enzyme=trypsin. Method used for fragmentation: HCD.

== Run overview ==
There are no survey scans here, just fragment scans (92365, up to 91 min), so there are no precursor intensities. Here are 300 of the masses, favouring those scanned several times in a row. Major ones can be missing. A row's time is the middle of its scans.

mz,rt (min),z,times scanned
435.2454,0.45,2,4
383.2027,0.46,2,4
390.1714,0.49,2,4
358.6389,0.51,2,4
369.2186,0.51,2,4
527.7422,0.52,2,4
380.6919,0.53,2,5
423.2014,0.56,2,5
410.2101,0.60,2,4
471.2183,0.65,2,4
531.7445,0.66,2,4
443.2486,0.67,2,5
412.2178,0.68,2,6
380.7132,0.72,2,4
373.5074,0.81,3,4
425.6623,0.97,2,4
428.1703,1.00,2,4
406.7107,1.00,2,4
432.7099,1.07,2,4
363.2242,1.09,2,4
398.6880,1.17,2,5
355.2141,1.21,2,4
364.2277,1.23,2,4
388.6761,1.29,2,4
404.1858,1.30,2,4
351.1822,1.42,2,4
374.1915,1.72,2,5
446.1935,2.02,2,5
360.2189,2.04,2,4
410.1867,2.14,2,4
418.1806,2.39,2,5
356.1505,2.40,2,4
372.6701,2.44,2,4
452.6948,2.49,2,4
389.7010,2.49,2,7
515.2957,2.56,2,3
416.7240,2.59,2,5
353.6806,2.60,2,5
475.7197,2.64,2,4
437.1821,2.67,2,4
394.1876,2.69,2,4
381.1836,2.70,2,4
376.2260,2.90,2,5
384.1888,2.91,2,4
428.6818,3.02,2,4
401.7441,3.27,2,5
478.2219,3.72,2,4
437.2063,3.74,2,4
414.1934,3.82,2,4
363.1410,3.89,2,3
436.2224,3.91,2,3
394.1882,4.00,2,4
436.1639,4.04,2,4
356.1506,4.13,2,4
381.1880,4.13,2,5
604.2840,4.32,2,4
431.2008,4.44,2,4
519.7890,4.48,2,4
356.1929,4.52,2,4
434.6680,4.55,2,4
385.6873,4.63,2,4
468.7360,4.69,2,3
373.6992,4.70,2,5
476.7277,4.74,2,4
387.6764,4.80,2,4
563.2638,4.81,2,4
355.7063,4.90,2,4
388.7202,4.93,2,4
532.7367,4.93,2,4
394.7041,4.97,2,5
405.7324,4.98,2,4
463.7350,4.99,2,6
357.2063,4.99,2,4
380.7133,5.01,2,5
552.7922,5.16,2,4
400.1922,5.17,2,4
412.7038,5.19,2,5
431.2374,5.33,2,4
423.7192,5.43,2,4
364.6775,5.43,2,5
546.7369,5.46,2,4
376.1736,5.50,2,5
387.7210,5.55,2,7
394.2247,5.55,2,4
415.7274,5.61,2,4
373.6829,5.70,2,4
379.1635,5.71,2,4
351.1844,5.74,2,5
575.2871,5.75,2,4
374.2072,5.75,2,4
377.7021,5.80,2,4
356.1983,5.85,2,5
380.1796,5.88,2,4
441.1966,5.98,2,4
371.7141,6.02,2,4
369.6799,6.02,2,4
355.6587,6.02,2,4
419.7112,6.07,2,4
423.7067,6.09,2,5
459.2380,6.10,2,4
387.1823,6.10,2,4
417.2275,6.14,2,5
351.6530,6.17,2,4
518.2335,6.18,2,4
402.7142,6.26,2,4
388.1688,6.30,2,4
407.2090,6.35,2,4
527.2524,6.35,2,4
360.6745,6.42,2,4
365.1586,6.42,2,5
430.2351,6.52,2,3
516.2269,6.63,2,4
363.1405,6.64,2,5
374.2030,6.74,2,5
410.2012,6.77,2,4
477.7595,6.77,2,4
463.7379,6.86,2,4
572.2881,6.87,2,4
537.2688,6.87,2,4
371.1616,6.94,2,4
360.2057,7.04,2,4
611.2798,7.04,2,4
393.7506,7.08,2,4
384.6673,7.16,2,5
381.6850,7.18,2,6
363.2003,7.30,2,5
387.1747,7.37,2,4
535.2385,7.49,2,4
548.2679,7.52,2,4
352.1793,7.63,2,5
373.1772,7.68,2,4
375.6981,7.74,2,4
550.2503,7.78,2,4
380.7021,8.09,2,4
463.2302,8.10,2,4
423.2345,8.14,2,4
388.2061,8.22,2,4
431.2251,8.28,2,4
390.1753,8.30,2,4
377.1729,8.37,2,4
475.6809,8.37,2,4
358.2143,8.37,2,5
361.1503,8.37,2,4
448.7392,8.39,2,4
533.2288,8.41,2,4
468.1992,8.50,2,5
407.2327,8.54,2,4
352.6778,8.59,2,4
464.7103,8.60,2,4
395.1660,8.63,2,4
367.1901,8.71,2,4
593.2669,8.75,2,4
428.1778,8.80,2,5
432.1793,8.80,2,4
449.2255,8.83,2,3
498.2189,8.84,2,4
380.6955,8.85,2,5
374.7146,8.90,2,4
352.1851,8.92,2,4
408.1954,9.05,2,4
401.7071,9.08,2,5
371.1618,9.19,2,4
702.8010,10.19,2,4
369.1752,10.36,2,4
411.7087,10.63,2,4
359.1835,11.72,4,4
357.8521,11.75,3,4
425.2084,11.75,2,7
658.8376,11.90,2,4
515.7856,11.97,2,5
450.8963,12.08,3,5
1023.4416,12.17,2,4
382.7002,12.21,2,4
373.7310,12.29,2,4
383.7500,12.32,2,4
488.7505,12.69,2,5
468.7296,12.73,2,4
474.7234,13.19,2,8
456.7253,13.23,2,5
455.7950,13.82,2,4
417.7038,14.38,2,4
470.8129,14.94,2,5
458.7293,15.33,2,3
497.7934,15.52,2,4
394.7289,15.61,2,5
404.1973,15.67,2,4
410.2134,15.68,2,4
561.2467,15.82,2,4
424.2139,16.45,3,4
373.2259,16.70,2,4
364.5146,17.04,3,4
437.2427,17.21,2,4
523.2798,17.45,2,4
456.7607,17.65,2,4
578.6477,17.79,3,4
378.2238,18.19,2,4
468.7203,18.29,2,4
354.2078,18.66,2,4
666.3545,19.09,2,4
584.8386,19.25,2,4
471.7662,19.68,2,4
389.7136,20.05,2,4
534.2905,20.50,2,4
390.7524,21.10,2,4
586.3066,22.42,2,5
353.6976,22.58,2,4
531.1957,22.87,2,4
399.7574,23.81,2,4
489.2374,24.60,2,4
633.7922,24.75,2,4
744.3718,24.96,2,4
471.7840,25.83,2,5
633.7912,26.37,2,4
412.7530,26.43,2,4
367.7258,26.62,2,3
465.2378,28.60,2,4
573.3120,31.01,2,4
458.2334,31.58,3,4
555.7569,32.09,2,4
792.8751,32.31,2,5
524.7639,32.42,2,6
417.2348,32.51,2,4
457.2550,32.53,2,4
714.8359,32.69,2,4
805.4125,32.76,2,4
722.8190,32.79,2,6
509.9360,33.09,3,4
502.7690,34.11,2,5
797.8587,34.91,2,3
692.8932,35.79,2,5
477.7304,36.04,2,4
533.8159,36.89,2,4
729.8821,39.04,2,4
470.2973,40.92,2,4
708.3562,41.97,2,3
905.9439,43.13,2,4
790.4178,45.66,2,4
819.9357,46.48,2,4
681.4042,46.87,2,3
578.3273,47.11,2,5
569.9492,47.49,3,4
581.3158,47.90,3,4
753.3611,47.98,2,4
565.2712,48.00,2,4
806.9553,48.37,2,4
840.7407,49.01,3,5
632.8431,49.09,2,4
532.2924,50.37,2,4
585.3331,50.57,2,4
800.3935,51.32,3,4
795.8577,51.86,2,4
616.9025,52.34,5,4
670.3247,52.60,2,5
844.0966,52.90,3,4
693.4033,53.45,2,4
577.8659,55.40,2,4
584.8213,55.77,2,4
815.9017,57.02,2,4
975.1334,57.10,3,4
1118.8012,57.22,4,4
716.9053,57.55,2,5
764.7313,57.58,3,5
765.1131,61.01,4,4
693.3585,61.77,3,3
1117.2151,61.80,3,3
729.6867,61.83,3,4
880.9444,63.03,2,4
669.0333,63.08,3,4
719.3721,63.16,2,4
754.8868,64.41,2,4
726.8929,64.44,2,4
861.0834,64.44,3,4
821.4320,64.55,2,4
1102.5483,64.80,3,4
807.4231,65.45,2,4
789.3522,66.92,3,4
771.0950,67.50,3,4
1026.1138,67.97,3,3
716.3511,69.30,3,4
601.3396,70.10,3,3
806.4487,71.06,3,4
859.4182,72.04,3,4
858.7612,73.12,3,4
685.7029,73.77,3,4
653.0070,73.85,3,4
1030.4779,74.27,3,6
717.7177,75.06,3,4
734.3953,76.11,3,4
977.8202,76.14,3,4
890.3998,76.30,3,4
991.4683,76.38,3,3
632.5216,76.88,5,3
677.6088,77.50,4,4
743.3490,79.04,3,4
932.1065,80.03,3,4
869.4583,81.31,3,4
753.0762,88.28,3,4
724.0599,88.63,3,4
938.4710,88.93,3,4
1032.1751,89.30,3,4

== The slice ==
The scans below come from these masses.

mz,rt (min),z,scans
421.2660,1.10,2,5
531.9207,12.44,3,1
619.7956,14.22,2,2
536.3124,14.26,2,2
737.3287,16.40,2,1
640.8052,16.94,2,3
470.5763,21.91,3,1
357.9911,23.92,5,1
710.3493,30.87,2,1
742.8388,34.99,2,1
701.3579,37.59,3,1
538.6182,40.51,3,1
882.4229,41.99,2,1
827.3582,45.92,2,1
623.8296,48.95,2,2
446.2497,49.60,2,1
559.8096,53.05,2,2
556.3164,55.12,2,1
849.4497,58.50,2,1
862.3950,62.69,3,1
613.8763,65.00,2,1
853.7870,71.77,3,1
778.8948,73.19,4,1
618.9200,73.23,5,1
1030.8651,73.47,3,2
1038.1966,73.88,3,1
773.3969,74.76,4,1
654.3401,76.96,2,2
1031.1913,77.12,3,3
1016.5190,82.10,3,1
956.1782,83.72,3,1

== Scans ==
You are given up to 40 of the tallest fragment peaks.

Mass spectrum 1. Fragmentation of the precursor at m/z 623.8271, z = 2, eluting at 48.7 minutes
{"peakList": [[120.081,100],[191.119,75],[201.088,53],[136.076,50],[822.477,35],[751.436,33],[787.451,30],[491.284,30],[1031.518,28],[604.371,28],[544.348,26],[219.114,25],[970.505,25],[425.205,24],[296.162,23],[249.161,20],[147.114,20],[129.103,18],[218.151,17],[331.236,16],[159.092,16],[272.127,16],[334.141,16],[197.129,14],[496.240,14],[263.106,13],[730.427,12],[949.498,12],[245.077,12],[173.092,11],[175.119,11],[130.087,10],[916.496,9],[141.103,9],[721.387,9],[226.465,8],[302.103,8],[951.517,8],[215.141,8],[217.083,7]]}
Peptide: YLGYDVVYVR
P(correct): 60%
Lower-ranked matches: another sequence or form 40%
Matched peaks:
| m/z | ion |
|---|---|
| 175.119 | y1 |
| 970.505 | y8 |
| 249.161 | a2 |
| 136.076 | Y immonium |

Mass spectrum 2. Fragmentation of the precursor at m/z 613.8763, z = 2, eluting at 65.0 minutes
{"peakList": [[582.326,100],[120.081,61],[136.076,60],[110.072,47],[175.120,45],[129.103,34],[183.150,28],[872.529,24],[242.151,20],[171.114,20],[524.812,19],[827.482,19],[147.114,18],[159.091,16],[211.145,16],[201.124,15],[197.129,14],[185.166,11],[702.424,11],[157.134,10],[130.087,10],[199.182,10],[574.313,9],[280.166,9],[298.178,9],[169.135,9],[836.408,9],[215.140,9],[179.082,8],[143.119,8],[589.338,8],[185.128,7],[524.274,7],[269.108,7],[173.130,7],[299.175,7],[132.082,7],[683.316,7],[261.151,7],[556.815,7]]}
Peptide: LGALGLLLETAR
P(correct): 99%
Matched peaks:
| m/z | ion |
|---|---|
| 175.120 | y1 |
| 589.338 | y5 |
| 702.424 | y6 |
| 872.529 | y8 |
| 171.114 | b2 |
| 242.151 | b3 |
| 143.119 | a2 |

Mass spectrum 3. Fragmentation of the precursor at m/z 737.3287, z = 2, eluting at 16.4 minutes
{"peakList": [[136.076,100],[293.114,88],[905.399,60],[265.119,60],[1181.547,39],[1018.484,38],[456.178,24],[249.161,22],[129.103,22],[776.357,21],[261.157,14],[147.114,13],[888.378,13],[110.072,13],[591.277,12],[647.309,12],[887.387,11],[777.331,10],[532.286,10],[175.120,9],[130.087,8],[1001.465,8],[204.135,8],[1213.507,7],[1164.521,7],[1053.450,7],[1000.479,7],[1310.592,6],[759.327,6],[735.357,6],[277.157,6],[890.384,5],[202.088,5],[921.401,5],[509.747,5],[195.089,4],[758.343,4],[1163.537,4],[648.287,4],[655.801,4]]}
Peptide: YEYIEEDRDNK
P(correct): 99%
Matched peaks:
| m/z | ion |
|---|---|
| 147.114 | y1 |
| 261.157 | y2 |
| 532.286 | y4 |
| 647.309 | y5 |
| 776.357 | y6 |
| 905.399 | y7 |
| 1018.484 | y8 |
| 509.747 | y8²⁺ |
| 1181.547 | y9 |
| 591.277 | y9²⁺ |
| 1310.592 | y10 |
| 655.801 | y10²⁺ |
| 293.114 | b2 |
| 456.178 | b3 |
| 1213.507 | b9 |
| 129.103 | y1-H2O |
| 130.087 | y1-NH3 |
| 758.343 | y6-H2O |
| 759.327 | y6-NH3 |
| 887.387 | y7-H2O |
| 888.378 | y7-NH3 |
| 1000.479 | y8-H2O |
| 1001.465 | y8-NH3 |
| 1163.537 | y9-H2O |
| 1164.521 | y9-NH3 |
| 265.119 | a2 |
| 249.161 | internal YI-CO |
| 277.157 | internal YI |
| 136.076 | Y immonium |

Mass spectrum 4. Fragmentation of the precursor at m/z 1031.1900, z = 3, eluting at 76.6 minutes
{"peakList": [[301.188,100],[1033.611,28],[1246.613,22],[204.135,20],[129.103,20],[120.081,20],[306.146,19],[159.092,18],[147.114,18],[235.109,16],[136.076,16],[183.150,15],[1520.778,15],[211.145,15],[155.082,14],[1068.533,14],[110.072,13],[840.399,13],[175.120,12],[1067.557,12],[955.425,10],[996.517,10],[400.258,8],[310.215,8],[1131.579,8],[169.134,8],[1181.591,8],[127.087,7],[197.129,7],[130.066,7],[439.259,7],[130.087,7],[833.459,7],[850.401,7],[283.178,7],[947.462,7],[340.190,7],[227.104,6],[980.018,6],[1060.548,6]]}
Peptide: YAAISQDN(+0.98)GLVPIVEPEILLDGEHNIDR
P(correct): 75%
Lower-ranked matches: another sequence or form 25%
Matched peaks:
| m/z | ion |
|---|---|
| 175.120 | y1 |
| 840.399 | y7 |
| 955.425 | y8 |
| 1181.591 | y10 |
| 1520.778 | y13 |
| 980.018 | y17²⁺ |
| 235.109 | b2 |
| 306.146 | b3 |
| 310.215 | internal LVP |
| 340.190 | internal PEI |
| 439.259 | internal PIVE |
| 110.072 | H immonium |
| 136.076 | Y immonium |

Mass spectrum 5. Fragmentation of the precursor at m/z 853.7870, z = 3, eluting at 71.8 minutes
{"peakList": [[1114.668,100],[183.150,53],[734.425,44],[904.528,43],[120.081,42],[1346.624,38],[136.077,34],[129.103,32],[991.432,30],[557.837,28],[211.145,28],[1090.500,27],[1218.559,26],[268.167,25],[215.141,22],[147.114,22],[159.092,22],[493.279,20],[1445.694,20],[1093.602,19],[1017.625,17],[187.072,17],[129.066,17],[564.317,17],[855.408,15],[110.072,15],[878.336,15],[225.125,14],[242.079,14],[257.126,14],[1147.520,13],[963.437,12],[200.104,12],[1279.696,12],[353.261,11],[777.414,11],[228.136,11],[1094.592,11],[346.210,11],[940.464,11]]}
Peptide: DSGFYGGHGIVGAQVPLGIGLAFAQK
P(correct): 99%
Matched peaks:
| m/z | ion |
|---|---|
| 147.114 | y1 |
| 346.210 | y3 |
| 493.279 | y4 |
| 564.317 | y5 |
| 734.425 | y7 |
| 904.528 | y9 |
| 1114.668 | y11 |
| 557.837 | y11²⁺ |
| 991.432 | b10 |
| 1090.500 | b11 |
| 1147.520 | b12 |
| 1218.559 | b13 |
| 1346.624 | b14 |
| 1445.694 | b15 |
| 129.103 | y1-H2O |
| 242.079 | b3-H2O |
| 963.437 | a10 |
| 129.066 | internal GA |
| 183.150 | internal PL-CO |
| 200.104 | internal AQ |
| 211.145 | internal PL |
| 228.136 | internal QV |
| 257.126 | internal GAQ |
| 268.167 | internal PLG |
| 110.072 | H immonium |
| 120.081 | F immonium |
| 136.077 | Y immonium |

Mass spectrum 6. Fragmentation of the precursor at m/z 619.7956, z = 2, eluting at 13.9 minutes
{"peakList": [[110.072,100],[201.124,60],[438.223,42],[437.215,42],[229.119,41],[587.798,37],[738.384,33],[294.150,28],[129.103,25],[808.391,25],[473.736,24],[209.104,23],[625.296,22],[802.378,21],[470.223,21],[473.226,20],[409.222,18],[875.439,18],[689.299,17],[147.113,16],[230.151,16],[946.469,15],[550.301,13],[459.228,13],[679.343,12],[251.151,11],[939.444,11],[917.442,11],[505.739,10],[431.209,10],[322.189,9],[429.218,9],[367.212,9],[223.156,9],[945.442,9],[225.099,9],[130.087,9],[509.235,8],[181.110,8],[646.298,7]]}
Peptide: DLAHIEEHM(+15.99)K
P(correct): 99%
Matched peaks:
| m/z | ion |
|---|---|
| 147.113 | y1 |
| 294.150 | y2 |
| 431.209 | y3 |
| 689.299 | y5 |
| 802.378 | y6 |
| 939.444 | y7 |
| 470.223 | y7²⁺ |
| 505.739 | y8²⁺ |
| 229.119 | b2 |
| 437.215 | b4 |
| 550.301 | b5 |
| 679.343 | b6 |
| 808.391 | b7 |
| 945.442 | b8 |
| 473.226 | b8²⁺ |
| 129.103 | y1-H2O |
| 130.087 | y1-NH3 |
| 230.151 | y2-CH4SO |
| 367.212 | y3-CH4SO |
| 625.296 | y5-CH4SO |
| 738.384 | y6-CH4SO |
| 875.439 | y7-CH4SO |
| 438.223 | y7-CH4SO²⁺ |
| 201.124 | a2 |
| 409.222 | a4 |
| 587.798 | precursor-CH4SO²⁺ |
| 181.110 | internal AH-CO |
| 209.104 | internal AH |
| 223.156 | internal HI-CO |
| 251.151 | internal HI |
| 322.189 | internal LAH |
| 509.235 | internal HIEE |
| 110.072 | H immonium |

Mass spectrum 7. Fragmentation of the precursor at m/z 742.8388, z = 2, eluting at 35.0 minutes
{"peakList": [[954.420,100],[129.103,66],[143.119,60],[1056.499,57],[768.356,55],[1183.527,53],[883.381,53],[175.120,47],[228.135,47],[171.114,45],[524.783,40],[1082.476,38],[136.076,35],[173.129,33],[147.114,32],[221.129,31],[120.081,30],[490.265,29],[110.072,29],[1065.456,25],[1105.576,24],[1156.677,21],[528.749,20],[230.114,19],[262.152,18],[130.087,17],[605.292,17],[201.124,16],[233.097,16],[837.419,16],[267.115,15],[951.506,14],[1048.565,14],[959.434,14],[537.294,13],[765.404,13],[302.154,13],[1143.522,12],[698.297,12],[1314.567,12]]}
Peptide: GLMTQADYDEVSR
P(correct): 99%
Matched peaks:
| m/z | ion |
|---|---|
| 175.120 | y1 |
| 262.152 | y2 |
| 490.265 | y4 |
| 605.292 | y5 |
| 768.356 | y6 |
| 883.381 | y7 |
| 954.420 | y8 |
| 1082.476 | y9 |
| 1183.527 | y10 |
| 1314.567 | y11 |
| 171.114 | b2 |
| 302.154 | b3 |
| 1065.456 | y9-NH3 |
| 143.119 | a2 |
| 230.114 | internal TQ |
| 233.097 | internal MT |
| 136.076 | Y immonium |

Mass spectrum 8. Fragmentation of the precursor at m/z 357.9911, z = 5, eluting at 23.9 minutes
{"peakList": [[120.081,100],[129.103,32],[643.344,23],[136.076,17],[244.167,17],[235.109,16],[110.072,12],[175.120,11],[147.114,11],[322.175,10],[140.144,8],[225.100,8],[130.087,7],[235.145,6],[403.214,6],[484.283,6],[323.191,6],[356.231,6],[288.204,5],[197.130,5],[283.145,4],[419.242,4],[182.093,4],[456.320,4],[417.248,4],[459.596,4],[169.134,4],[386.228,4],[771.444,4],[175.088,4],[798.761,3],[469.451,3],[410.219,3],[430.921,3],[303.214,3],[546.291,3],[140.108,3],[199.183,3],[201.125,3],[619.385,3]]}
Peptide: FDFSHGKPVKPEELR
P(correct): 99%
Matched peaks:
| m/z | ion |
|---|---|
| 175.120 | y1 |
| 288.204 | y2 |
| 417.248 | y3 |
| 546.291 | y4 |
| 643.344 | y5 |
| 322.175 | y5²⁺ |
| 771.444 | y6 |
| 386.228 | y6²⁺ |
| 484.283 | y8²⁺ |
| 323.191 | y8³⁺ |
| 459.596 | y12³⁺ |
| 235.109 | a2 |
| 169.134 | internal PV-CO |
| 197.130 | internal PV |
| 225.100 | internal SH |
| 410.219 | internal SHGK |
| 110.072 | H immonium |
| 120.081 | F immonium |

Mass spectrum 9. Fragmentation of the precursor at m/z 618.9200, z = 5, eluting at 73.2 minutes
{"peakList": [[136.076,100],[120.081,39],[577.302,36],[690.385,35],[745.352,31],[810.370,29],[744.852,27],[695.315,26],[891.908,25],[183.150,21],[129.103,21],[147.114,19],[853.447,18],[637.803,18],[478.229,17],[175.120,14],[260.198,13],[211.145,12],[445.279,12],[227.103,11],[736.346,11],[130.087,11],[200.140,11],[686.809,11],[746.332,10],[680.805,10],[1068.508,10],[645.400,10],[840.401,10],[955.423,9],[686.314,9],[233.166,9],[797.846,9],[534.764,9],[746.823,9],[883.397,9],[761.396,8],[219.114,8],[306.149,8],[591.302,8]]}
Peptide: YAAISQDNGLVPIVEPEILLDGEHNIDR
P(correct): 60%
Lower-ranked matches: another sequence or form 40%
Matched peaks:
| m/z | ion |
|---|---|
| 175.120 | y1 |
| 840.401 | y7 |
| 955.423 | y8 |
| 1068.508 | y9 |
| 534.764 | y9²⁺ |
| 591.302 | y10²⁺ |
| 306.149 | b3 |
| 136.076 | Y immonium |

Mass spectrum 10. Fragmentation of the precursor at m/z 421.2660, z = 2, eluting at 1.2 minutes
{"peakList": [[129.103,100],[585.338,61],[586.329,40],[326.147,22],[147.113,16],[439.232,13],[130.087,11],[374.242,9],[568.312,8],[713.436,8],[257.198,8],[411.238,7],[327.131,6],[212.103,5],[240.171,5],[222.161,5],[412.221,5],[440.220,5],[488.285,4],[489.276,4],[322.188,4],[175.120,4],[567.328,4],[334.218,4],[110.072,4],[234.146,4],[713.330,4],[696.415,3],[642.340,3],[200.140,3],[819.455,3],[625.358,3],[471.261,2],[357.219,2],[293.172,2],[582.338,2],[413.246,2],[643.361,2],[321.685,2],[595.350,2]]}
Peptide: KKPNNIK
P(correct): 99%
Matched peaks:
| m/z | ion |
|---|---|
| 147.113 | y1 |
| 374.242 | y3 |
| 488.285 | y4 |
| 585.338 | y5 |
| 293.172 | y5²⁺ |
| 713.436 | y6 |
| 357.219 | y6²⁺ |
| 257.198 | b2 |
| 582.338 | b5 |
| 129.103 | y1-H2O |
| 130.087 | y1-NH3 |
| 471.261 | y4-NH3 |
| 568.312 | y5-NH3 |
| 240.171 | b2-NH3 |
| 326.147 | internal PNN |
| 439.232 | internal PNNI |

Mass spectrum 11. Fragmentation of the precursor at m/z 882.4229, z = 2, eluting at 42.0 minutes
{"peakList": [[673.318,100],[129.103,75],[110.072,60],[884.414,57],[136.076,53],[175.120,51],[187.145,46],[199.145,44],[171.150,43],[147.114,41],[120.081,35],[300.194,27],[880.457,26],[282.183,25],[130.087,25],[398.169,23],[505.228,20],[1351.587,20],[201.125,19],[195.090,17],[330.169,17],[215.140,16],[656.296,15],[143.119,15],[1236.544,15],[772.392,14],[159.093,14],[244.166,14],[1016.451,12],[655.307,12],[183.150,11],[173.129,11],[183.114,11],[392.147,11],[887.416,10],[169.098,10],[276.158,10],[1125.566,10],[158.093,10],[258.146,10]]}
Peptide: VVTIDGYEDVPANDEK
P(correct): 99%
Matched peaks:
| m/z | ion |
|---|---|
| 147.114 | y1 |
| 276.158 | y2 |
| 505.228 | y4 |
| 673.318 | y6 |
| 772.392 | y7 |
| 887.416 | y8 |
| 1016.451 | y9 |
| 1236.544 | y11 |
| 1351.587 | y12 |
| 199.145 | b2 |
| 300.194 | b3 |
| 129.103 | y1-H2O |
| 130.087 | y1-NH3 |
| 258.146 | y2-H2O |
| 655.307 | y6-H2O |
| 656.296 | y6-NH3 |
| 282.183 | b3-H2O |
| 171.150 | a2 |
| 169.098 | internal PA |
| 173.129 | internal VT-CO |
| 183.114 | internal VT-H2O |
| 187.145 | internal TI-CO |
| 201.125 | internal VT |
| 215.140 | internal TI |
| 330.169 | internal TID |
| 398.169 | internal PAND |
| 136.076 | Y immonium |

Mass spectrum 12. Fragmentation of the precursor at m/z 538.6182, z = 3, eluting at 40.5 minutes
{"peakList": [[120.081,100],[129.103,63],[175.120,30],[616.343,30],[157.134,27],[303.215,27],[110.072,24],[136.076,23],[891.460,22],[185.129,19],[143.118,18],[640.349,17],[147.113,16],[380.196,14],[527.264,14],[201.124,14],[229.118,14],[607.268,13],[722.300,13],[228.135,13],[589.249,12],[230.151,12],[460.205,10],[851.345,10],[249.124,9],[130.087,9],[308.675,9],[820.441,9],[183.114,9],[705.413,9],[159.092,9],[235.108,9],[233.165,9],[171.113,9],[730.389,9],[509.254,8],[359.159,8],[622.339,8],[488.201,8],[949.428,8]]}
Peptide: EIHFLPFNPTDKR
P(correct): 99%
Matched peaks:
| m/z | ion |
|---|---|
| 175.120 | y1 |
| 303.215 | y2 |
| 616.343 | y5 |
| 308.675 | y5²⁺ |
| 730.389 | y6 |
| 380.196 | b3 |
| 527.264 | b4 |
| 640.349 | b5 |
| 509.254 | b4-H2O |
| 622.339 | b5-H2O |
| 110.072 | H immonium |
| 120.081 | F immonium |

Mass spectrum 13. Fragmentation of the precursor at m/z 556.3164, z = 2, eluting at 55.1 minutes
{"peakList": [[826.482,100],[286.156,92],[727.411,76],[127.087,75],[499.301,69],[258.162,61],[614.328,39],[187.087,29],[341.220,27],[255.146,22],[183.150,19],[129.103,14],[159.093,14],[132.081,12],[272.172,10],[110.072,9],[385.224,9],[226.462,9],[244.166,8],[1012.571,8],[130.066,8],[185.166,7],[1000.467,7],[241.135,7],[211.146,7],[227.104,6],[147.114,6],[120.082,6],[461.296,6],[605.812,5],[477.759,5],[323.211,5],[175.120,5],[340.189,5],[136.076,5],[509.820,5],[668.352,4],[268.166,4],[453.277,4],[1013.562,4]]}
Peptide: VWVLDGGLPR
P(correct): 99%
Matched peaks:
| m/z | ion |
|---|---|
| 175.120 | y1 |
| 272.172 | y2 |
| 499.301 | y5 |
| 614.328 | y6 |
| 727.411 | y7 |
| 826.482 | y8 |
| 1012.571 | y9 |
| 286.156 | b2 |
| 385.224 | b3 |
| 255.146 | y2-NH3 |
| 258.162 | a2 |
| 183.150 | internal LP-CO |
| 211.146 | internal LP |
| 268.166 | internal GLP |
| 159.093 | W immonium |

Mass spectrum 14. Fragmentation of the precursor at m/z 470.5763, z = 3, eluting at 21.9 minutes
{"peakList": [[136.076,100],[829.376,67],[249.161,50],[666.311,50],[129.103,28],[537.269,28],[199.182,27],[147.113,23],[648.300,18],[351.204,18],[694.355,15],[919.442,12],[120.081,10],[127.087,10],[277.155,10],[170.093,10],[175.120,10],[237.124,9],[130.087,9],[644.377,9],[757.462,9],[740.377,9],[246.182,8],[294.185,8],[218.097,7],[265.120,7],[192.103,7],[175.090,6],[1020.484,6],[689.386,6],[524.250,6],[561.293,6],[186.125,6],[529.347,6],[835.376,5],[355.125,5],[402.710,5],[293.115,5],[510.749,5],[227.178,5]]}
Peptide: LIYTN(+0.98)DKGEEVK
P(correct): 99%
Matched peaks:
| m/z | ion |
|---|---|
| 147.113 | y1 |
| 246.182 | y2 |
| 561.293 | y5 |
| 689.386 | y6 |
| 402.710 | y7²⁺ |
| 919.442 | y8 |
| 1020.484 | y9 |
| 510.749 | y9²⁺ |
| 227.178 | b2 |
| 129.103 | y1-H2O |
| 130.087 | y1-NH3 |
| 199.182 | a2 |
| 136.076 | Y immonium |

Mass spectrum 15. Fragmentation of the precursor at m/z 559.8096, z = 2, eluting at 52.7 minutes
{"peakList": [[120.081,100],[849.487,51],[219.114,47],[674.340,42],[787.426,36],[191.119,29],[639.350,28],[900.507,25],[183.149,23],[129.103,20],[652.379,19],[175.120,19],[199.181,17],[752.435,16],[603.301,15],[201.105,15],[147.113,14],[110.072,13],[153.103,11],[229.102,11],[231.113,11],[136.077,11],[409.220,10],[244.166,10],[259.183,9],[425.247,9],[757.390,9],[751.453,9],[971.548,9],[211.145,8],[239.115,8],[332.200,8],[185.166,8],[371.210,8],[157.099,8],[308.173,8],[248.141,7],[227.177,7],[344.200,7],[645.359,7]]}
Peptide: FALLANWQR
P(correct): 98%
Matched peaks:
| m/z | ion |
|---|---|
| 175.120 | y1 |
| 603.301 | y4 |
| 674.340 | y5 |
| 787.426 | y6 |
| 900.507 | y7 |
| 971.548 | y8 |
| 219.114 | b2 |
| 332.200 | b3 |
| 201.105 | b2-H2O |
| 191.119 | a2 |
| 199.181 | internal LL-CO |
| 227.177 | internal LL |
| 120.081 | F immonium |

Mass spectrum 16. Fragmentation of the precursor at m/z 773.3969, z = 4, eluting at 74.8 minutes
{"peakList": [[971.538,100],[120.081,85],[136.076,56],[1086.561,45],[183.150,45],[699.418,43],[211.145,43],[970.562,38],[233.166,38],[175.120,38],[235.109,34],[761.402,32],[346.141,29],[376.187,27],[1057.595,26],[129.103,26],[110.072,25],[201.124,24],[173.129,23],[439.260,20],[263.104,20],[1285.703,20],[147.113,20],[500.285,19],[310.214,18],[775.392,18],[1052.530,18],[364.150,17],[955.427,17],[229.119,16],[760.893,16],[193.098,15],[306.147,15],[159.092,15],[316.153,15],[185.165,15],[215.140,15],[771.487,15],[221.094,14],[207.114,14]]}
Peptide: YAAISQDNGLVPIVEPEILLDGEHNIDR
P(correct): 60%
Lower-ranked matches: another sequence or form 40%
Matched peaks:
| m/z | ion |
|---|---|
| 175.120 | y1 |
| 955.427 | y8 |
| 760.893 | y13²⁺ |
| 235.109 | b2 |
| 306.147 | b3 |
| 207.114 | a2 |
| 110.072 | H immonium |
| 136.076 | Y immonium |

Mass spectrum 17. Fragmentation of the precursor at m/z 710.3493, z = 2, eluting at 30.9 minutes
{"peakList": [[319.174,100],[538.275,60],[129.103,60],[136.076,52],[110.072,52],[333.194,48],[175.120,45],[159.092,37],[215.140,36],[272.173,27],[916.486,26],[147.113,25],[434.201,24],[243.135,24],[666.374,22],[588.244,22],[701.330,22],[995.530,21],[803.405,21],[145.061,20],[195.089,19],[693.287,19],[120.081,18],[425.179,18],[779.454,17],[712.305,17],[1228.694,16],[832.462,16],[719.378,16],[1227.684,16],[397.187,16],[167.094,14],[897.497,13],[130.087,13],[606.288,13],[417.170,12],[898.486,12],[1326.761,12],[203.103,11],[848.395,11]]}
Peptide: TEGHYIIASDWK
P(correct): 99%
Matched peaks:
| m/z | ion |
|---|---|
| 147.113 | y1 |
| 333.194 | y2 |
| 606.288 | y5 |
| 719.378 | y6 |
| 832.462 | y7 |
| 995.530 | y8 |
| 425.179 | b4 |
| 588.244 | b5 |
| 701.330 | b6 |
| 129.103 | y1-H2O |
| 130.087 | y1-NH3 |
| 203.103 | a2 |
| 397.187 | a4 |
| 110.072 | H immonium |
| 136.076 | Y immonium |
| 159.092 | W immonium |

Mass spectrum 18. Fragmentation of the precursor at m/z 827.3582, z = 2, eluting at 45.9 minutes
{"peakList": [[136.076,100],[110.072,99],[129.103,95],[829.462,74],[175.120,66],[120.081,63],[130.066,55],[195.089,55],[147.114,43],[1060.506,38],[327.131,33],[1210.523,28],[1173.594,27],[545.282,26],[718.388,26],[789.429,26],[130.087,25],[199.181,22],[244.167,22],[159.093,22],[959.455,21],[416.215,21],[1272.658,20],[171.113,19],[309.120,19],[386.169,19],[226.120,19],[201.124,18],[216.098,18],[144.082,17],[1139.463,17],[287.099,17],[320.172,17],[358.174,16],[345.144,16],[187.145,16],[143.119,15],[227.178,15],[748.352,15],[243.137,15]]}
Peptide: ESQVADFEDLEEDK
P(correct): 90%
Matched peaks:
| m/z | ion |
|---|---|
| 147.114 | y1 |
| 1139.463 | y9 |
| 1210.523 | y10 |
| 345.144 | b3 |
| 129.103 | y1-H2O |
| 130.087 | y1-NH3 |
| 327.131 | b3-H2O |
| 120.081 | F immonium |

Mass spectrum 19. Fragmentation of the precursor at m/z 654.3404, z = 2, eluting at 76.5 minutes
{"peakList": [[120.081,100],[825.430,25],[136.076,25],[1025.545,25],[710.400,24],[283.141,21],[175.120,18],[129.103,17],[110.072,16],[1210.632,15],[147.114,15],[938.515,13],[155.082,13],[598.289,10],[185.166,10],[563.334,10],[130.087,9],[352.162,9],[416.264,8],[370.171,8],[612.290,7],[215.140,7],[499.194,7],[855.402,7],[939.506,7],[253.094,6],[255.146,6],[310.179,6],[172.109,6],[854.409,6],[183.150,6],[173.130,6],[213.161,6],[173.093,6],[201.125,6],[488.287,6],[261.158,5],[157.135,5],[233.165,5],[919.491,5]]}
Peptide: PGQSIDFFGALR
P(correct): 99%
Matched peaks:
| m/z | ion |
|---|---|
| 175.120 | y1 |
| 416.264 | y4 |
| 563.334 | y5 |
| 710.400 | y6 |
| 825.430 | y7 |
| 938.515 | y8 |
| 1025.545 | y9 |
| 1210.632 | y11 |
| 155.082 | b2 |
| 283.141 | b3 |
| 370.171 | b4 |
| 598.289 | b6 |
| 352.162 | b4-H2O |
| 255.146 | a3 |
| 173.130 | internal SI-CO |
| 201.125 | internal SI |
| 120.081 | F immonium |

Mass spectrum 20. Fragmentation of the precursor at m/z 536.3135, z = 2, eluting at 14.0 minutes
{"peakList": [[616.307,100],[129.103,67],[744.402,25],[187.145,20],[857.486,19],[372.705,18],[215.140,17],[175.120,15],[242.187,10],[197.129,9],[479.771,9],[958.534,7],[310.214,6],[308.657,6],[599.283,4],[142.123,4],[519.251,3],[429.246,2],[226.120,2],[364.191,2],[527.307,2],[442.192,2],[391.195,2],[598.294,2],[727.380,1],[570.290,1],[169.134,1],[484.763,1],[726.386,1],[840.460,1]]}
Peptide: ITIKPQTDR
P(correct): 99%
Matched peaks:
| m/z | ion |
|---|---|
| 175.120 | y1 |
| 391.195 | y3 |
| 519.251 | y4 |
| 616.307 | y5 |
| 308.657 | y5²⁺ |
| 744.402 | y6 |
| 372.705 | y6²⁺ |
| 857.486 | y7 |
| 429.246 | y7²⁺ |
| 958.534 | y8 |
| 479.771 | y8²⁺ |
| 215.140 | b2 |
| 598.294 | y5-H2O |
| 599.283 | y5-NH3 |
| 726.386 | y6-H2O |
| 727.380 | y6-NH3 |
| 364.191 | y6-NH3²⁺ |
| 840.460 | y7-NH3 |
| 197.129 | b2-H2O |
| 310.214 | b3-H2O |
| 187.145 | a2 |
| 527.307 | precursor-H2O²⁺ |
| 226.120 | internal PQ |
| 242.187 | internal IK |
| 442.192 | internal PQTD |

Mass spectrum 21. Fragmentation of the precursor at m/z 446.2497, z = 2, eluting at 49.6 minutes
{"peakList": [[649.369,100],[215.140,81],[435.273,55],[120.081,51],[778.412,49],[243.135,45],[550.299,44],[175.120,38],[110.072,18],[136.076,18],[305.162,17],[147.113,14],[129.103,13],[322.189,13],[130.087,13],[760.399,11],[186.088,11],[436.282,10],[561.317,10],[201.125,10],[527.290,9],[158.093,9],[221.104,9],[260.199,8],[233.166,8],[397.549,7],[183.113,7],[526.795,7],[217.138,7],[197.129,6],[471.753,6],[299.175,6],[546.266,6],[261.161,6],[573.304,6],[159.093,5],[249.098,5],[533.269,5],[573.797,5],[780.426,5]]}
Peptide: LEVDIFR
P(correct): 99%
Matched peaks:
| m/z | ion |
|---|---|
| 175.120 | y1 |
| 322.189 | y2 |
| 435.273 | y3 |
| 550.299 | y4 |
| 649.369 | y5 |
| 778.412 | y6 |
| 243.135 | b2 |
| 158.093 | y1-NH3 |
| 305.162 | y2-NH3 |
| 533.269 | y4-NH3 |
| 760.399 | y6-H2O |
| 215.140 | a2 |
| 233.166 | internal IF-CO |
| 261.161 | internal IF |
| 120.081 | F immonium |

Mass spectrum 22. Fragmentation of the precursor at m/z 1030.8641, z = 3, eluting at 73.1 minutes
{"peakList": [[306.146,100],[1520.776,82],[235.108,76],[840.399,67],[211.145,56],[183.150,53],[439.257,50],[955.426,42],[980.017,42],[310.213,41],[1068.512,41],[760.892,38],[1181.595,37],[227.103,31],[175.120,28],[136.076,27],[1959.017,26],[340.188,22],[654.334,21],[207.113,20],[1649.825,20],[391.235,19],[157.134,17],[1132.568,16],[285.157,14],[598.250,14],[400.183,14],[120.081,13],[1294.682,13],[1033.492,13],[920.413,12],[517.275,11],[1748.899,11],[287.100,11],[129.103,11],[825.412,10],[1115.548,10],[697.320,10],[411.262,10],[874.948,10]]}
Peptide: YAAISQDNGLVPIVEPEILLDGEHNIDR
P(correct): 99%
Matched peaks:
| m/z | ion |
|---|---|
| 175.120 | y1 |
| 517.275 | y4 |
| 654.334 | y5 |
| 840.399 | y7 |
| 955.426 | y8 |
| 1068.512 | y9 |
| 1181.595 | y10 |
| 1294.682 | y11 |
| 1520.776 | y13 |
| 760.892 | y13²⁺ |
| 1649.825 | y14 |
| 825.412 | y14²⁺ |
| 1748.899 | y15 |
| 874.948 | y15²⁺ |
| 1959.017 | y17 |
| 980.017 | y17²⁺ |
| 235.108 | b2 |
| 306.146 | b3 |
| 920.413 | b9 |
| 1033.492 | b10 |
| 1132.568 | b11 |
| 1115.548 | b11-NH3 |
| 207.113 | a2 |
| 183.150 | internal PI-CO |
| 211.145 | internal PI |
| 227.103 | internal EP |
| 285.157 | internal NGL |
| 287.100 | internal DNG |
| 310.213 | internal LVP |
| 340.188 | internal PEI |
| 400.183 | internal DNGL |
| 439.257 | internal PIVE |
| 136.076 | Y immonium |

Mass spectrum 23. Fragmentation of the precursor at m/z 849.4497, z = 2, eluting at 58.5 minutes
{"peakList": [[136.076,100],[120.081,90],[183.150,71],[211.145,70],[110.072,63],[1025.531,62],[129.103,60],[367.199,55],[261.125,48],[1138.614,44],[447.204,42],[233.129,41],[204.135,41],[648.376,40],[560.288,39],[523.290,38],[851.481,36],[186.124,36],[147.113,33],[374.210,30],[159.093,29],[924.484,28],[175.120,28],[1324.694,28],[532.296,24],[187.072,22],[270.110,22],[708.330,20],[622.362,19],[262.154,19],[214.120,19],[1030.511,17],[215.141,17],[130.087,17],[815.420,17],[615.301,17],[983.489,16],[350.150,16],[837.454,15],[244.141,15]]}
Peptide: LPYWLTSSQVGVYGK
P(correct): 99%
Matched peaks:
| m/z | ion |
|---|---|
| 147.113 | y1 |
| 204.135 | y2 |
| 367.199 | y3 |
| 523.290 | y5 |
| 622.362 | y6 |
| 837.454 | y8 |
| 924.484 | y9 |
| 1025.531 | y10 |
| 1138.614 | y11 |
| 1324.694 | y12 |
| 211.145 | b2 |
| 374.210 | b3 |
| 560.288 | b4 |
| 129.103 | y1-H2O |
| 130.087 | y1-NH3 |
| 186.124 | y2-H2O |
| 183.150 | a2 |
| 532.296 | a4 |
| 215.141 | internal LT |
| 233.129 | internal PY-CO |
| 261.125 | internal PY |
| 350.150 | internal YW |
| 447.204 | internal PYW |
| 136.076 | Y immonium |
| 159.093 | W immonium |

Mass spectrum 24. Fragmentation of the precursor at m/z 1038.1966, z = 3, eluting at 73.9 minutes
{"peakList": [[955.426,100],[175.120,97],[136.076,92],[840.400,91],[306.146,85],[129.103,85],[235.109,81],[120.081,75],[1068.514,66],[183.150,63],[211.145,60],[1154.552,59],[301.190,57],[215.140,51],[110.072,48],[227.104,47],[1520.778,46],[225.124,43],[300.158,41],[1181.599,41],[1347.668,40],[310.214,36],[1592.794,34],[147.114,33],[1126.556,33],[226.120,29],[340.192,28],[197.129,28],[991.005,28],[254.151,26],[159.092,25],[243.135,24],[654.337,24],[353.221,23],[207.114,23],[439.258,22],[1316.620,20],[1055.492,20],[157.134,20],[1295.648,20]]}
Peptide: YAAISQDNGLVPIVEPEILLDGEHNIDR, carrying a sodium ion in place of a proton (+21.982 Da) at an undetermined site
P(correct): 40%
Lower-ranked matches: another sequence or form 60%
Matched peaks:
| m/z | ion |
|---|---|
| 175.120 | y1 |
| 654.337 | y5 |
| 840.400 | y7 |
| 955.426 | y8 |
| 1068.514 | y9 |
| 1181.599 | y10 |
| 1520.778 | y13 |
| 1347.668 | y24²⁺ |
| 235.109 | b2 |
| 306.146 | b3 |
| 1055.492 | b10 |
| 1154.552 | b11 |
| 1592.794 | b15 |
| 1295.648 | y23-NH3²⁺ |
| 207.114 | a2 |
| 1126.556 | a11 |
| 183.150 | internal PI-CO |
| 197.129 | internal VP |
| 211.145 | internal PI |
| 215.140 | internal EI-CO |
| 225.124 | internal EI-H2O |
| 227.104 | internal EP |
| 243.135 | internal EI |
| 310.214 | internal LVP |
| 439.258 | internal PIVE |
| 110.072 | H immonium |
| 136.076 | Y immonium |

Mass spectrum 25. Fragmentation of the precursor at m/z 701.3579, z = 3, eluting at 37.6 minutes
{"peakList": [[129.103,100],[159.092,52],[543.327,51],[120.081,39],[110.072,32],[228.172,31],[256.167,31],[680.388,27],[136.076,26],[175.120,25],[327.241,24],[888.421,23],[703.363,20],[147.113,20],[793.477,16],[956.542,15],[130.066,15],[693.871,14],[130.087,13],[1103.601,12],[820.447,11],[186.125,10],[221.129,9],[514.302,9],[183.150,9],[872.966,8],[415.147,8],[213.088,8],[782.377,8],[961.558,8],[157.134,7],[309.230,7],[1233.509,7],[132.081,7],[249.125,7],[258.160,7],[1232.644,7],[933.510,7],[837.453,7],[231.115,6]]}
Peptide: VKVPDSDEEFYLHPATVR
P(correct): 99%
Matched peaks:
| m/z | ion |
|---|---|
| 175.120 | y1 |
| 543.327 | y5 |
| 680.388 | y6 |
| 793.477 | y7 |
| 956.542 | y8 |
| 1103.601 | y9 |
| 1232.644 | y10 |
| 782.377 | y13²⁺ |
| 888.421 | y15²⁺ |
| 228.172 | b2 |
| 327.241 | b3 |
| 309.230 | b3-H2O |
| 213.088 | internal PD |
| 415.147 | internal PDSD |
| 110.072 | H immonium |
| 120.081 | F immonium |
| 136.076 | Y immonium |

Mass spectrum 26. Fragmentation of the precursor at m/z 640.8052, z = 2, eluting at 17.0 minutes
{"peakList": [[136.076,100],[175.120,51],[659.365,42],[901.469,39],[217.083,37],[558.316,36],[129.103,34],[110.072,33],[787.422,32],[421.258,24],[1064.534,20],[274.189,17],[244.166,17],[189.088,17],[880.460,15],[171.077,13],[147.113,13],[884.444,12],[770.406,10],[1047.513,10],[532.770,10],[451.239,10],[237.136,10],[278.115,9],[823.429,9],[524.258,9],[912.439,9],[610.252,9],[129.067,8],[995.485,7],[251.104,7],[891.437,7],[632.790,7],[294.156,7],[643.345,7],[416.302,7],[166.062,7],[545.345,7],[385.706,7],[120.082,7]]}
Peptide: TDYNQTHFVR
P(correct): 99%
Matched peaks:
| m/z | ion |
|---|---|
| 175.120 | y1 |
| 274.189 | y2 |
| 421.258 | y3 |
| 558.316 | y4 |
| 659.365 | y5 |
| 787.422 | y6 |
| 901.469 | y7 |
| 451.239 | y7²⁺ |
| 1064.534 | y8 |
| 532.770 | y8²⁺ |
| 217.083 | b2 |
| 385.706 | y6-NH3²⁺ |
| 884.444 | y7-NH3 |
| 1047.513 | y8-NH3 |
| 524.258 | y8-NH3²⁺ |
| 189.088 | a2 |
| 278.115 | internal YN |
| 110.072 | H immonium |
| 120.082 | F immonium |
| 136.076 | Y immonium |

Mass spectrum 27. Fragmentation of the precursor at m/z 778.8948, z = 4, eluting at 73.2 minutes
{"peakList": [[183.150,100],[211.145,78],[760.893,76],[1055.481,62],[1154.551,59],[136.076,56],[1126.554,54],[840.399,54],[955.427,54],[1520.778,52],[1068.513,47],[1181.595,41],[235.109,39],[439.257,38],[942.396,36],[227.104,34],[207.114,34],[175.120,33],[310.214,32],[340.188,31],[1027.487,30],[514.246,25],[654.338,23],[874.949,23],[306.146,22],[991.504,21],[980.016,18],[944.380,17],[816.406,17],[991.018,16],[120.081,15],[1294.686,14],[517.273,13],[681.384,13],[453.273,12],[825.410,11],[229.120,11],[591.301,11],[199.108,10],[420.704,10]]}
Compared with scan 22, the neutral mass is about 21.98 Da heavier. Shared peaks include that scan's y9, y10, y11, y13, y13²⁺, y14²⁺, y15²⁺ and y17²⁺. Shifted by that mass: that scan's b9 to 942.396, b10 to 1055.481, b11 to 1154.551.
Peptide: YAAISQDNGLVPIVEPEILLDGEHNIDR with a sodium ion in place of a proton (+21.982 Da); the site is not settled
P(correct): 90%
Matched peaks:
| m/z | ion |
|---|---|
| 175.120 | y1 |
| 517.273 | y4 |
| 654.338 | y5 |
| 840.399 | y7 |
| 420.704 | y7²⁺ |
| 955.427 | y8 |
| 1068.513 | y9 |
| 1181.595 | y10 |
| 591.301 | y10²⁺ |
| 1294.686 | y11 |
| 1520.778 | y13 |
| 760.893 | y13²⁺ |
| 825.410 | y14²⁺ |
| 874.949 | y15²⁺ |
| 980.016 | y17²⁺ |
| 235.109 | b2 |
| 306.146 | b3 |
| 942.396 | b9 |
| 1055.481 | b10 |
| 1154.551 | b11 |
| 816.406 | y14-H2O²⁺ |
| 207.114 | a2 |
| 1027.487 | a10 |
| 1126.554 | a11 |
| 183.150 | internal PI-CO |
| 199.108 | internal EP-CO |
| 211.145 | internal PI |
| 227.104 | internal EP |
| 229.120 | internal VE |
| 310.214 | internal LVP |
| 340.188 | internal PEI |
| 439.257 | internal PIVE |
| 453.273 | internal PEIL |
| 681.384 | internal PEILLD |
| 136.076 | Y immonium |

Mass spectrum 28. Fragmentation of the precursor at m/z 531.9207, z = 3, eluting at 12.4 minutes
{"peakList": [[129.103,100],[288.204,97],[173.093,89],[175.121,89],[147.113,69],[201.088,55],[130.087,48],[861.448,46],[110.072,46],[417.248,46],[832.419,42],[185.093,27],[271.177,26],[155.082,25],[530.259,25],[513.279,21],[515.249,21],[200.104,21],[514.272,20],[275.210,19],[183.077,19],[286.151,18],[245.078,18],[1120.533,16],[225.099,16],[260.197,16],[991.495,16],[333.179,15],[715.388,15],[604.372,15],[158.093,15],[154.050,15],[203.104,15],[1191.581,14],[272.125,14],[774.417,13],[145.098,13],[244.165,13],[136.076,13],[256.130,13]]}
Peptide: AETTAEEEETEVKK
P(correct): 99%
Matched peaks:
| m/z | ion |
|---|---|
| 147.113 | y1 |
| 275.210 | y2 |
| 604.372 | y5 |
| 991.495 | y8 |
| 1120.533 | y9 |
| 1191.581 | y10 |
| 201.088 | b2 |
| 129.103 | y1-H2O |
| 130.087 | y1-NH3 |
| 183.077 | b2-H2O |
| 173.093 | a2 |

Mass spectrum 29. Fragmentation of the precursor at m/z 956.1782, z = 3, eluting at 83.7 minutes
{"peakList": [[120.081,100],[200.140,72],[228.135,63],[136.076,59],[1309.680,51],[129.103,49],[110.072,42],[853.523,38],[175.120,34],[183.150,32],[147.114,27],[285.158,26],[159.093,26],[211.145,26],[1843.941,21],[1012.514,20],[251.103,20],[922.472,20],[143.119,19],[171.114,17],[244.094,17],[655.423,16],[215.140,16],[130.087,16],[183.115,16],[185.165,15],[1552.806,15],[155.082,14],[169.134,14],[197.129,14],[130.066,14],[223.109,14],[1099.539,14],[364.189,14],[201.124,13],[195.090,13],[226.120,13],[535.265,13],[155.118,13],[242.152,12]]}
Peptide: NIGLGLDQVLPGHGSVPLSPYFFWPR
P(correct): 90%
Matched peaks:
| m/z | ion |
|---|---|
| 175.120 | y1 |
| 1012.514 | y7 |
| 1099.539 | y8 |
| 1309.680 | y10 |
| 1552.806 | y13 |
| 1843.941 | y16 |
| 922.472 | y16²⁺ |
| 228.135 | b2 |
| 285.158 | b3 |
| 200.140 | a2 |
| 143.119 | internal IG-CO |
| 155.082 | internal PG |
| 169.134 | internal VP-CO |
| 171.114 | internal IG |
| 183.115 | internal LS-H2O |
| 183.150 | internal LP-CO |
| 195.090 | internal GH |
| 197.129 | internal VP |
| 201.124 | internal LS |
| 211.145 | internal LP |
| 244.094 | internal DQ |
| 535.265 | internal PGHGSV |
| 110.072 | H immonium |
| 120.081 | F immonium |
| 136.076 | Y immonium |
| 159.093 | W immonium |

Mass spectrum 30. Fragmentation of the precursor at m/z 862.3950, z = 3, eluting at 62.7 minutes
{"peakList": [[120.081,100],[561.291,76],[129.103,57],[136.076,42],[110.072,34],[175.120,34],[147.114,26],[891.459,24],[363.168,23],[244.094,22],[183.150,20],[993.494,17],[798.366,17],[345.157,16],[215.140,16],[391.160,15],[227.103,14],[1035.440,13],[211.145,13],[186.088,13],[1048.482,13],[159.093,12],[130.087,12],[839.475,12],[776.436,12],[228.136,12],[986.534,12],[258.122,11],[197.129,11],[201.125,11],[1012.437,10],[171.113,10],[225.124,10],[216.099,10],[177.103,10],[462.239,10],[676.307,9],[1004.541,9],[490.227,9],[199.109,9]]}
Peptide: ADGFVVQTGDPEGPAEGFIDPSTEK and a sodium ion in place of a proton (+21.982 Da), position not fixed by the fragments
P(correct): 40%
Lower-ranked matches: another sequence or form 60%
Matched peaks:
| m/z | ion |
|---|---|
| 147.114 | y1 |
| 561.291 | y5 |
| 993.494 | y9 |
| 798.366 | y15²⁺ |
| 1048.482 | y20²⁺ |
| 244.094 | b3 |
| 391.160 | b4 |
| 490.227 | b5 |
| 129.103 | y1-H2O |
| 130.087 | y1-NH3 |
| 216.099 | a3 |
| 363.168 | a4 |
| 462.239 | a5 |
| 228.136 | internal VQ |
| 120.081 | F immonium |

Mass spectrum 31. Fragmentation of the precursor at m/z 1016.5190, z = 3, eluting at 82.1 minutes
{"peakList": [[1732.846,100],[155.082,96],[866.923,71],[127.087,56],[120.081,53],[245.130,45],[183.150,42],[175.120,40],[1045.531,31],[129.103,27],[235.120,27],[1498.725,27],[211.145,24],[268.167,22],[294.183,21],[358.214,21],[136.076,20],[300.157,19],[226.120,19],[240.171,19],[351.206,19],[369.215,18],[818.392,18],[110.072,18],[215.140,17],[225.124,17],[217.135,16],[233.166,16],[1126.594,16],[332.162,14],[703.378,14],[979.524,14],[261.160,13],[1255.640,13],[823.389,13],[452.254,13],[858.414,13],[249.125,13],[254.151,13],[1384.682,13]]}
Peptide: GPITTFIVEPFIPHNEEFYLNIVSDR
P(correct): 99%
Matched peaks:
| m/z | ion |
|---|---|
| 175.120 | y1 |
| 703.378 | y6 |
| 979.524 | y8 |
| 1126.594 | y9 |
| 1255.640 | y10 |
| 1384.682 | y11 |
| 1498.725 | y12 |
| 818.392 | y13²⁺ |
| 1732.846 | y14 |
| 866.923 | y14²⁺ |
| 1045.531 | y17²⁺ |
| 155.082 | b2 |
| 268.167 | b3 |
| 369.215 | b4 |
| 858.414 | y14-NH3²⁺ |
| 351.206 | b4-H2O |
| 452.254 | b5-H2O |
| 127.087 | a2 |
| 240.171 | a3 |
| 183.150 | internal PI-CO |
| 211.145 | internal PI |
| 215.140 | internal IT |
| 217.135 | internal PF-CO |
| 233.166 | internal FI-CO |
| 235.120 | internal PH |
| 245.130 | internal PF |
| 249.125 | internal TF |
| 261.160 | internal FI |
| 358.214 | internal PFI |
| 110.072 | H immonium |
| 120.081 | F immonium |
| 136.076 | Y immonium |

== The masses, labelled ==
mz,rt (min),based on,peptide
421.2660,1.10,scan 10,KKPNNIK
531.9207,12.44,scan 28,AETTAEEEETEVKK
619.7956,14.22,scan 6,DLAHIEEHM(+15.99)K
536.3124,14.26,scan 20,ITIKPQTDR
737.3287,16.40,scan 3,YEYIEEDRDNK
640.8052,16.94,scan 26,TDYNQTHFVR
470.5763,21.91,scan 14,LIYTN(+0.98)DKGEEVK
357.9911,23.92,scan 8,FDFSHGKPVKPEELR
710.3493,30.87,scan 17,TEGHYIIASDWK
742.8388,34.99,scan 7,GLMTQADYDEVSR
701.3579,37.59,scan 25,VKVPDSDEEFYLHPATVR
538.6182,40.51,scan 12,EIHFLPFNPTDKR
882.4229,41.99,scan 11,VVTIDGYEDVPANDEK
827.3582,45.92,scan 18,ESQVADFEDLEEDK
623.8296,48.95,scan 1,YLGYDVVYVR (uncertain)
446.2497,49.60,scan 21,LEVDIFR
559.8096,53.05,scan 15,FALLANWQR
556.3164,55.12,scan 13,VWVLDGGLPR
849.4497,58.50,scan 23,LPYWLTSSQVGVYGK
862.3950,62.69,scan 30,"ADGFVVQTGDPEGPAEGFIDPSTEK plus a sodium ion in place of a proton (+21.982 Da), site not determined (only a guess)"
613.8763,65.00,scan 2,LGALGLLLETAR
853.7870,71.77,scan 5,DSGFYGGHGIVGAQVPLGIGLAFAQK
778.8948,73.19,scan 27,YAAISQDNGLVPIVEPEILLDGEHNIDR with a sodium ion in place of a proton (+21.982 Da) (unlocalised)
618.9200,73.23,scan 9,YAAISQDNGLVPIVEPEILLDGEHNIDR (uncertain)
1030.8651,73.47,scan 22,YAAISQDNGLVPIVEPEILLDGEHNIDR
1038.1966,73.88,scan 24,"YAAISQDNGLVPIVEPEILLDGEHNIDR and a sodium ion in place of a proton (+21.982 Da), position not fixed by the fragments (only a guess)"
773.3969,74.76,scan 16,YAAISQDNGLVPIVEPEILLDGEHNIDR (uncertain)
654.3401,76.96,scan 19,PGQSIDFFGALR
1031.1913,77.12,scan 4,YAAISQDN(+0.98)GLVPIVEPEILLDGEHNIDR (uncertain)
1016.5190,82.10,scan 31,GPITTFIVEPFIPHNEEFYLNIVSDR
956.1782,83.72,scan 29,NIGLGLDQVLPGHGSVPLSPYFFWPR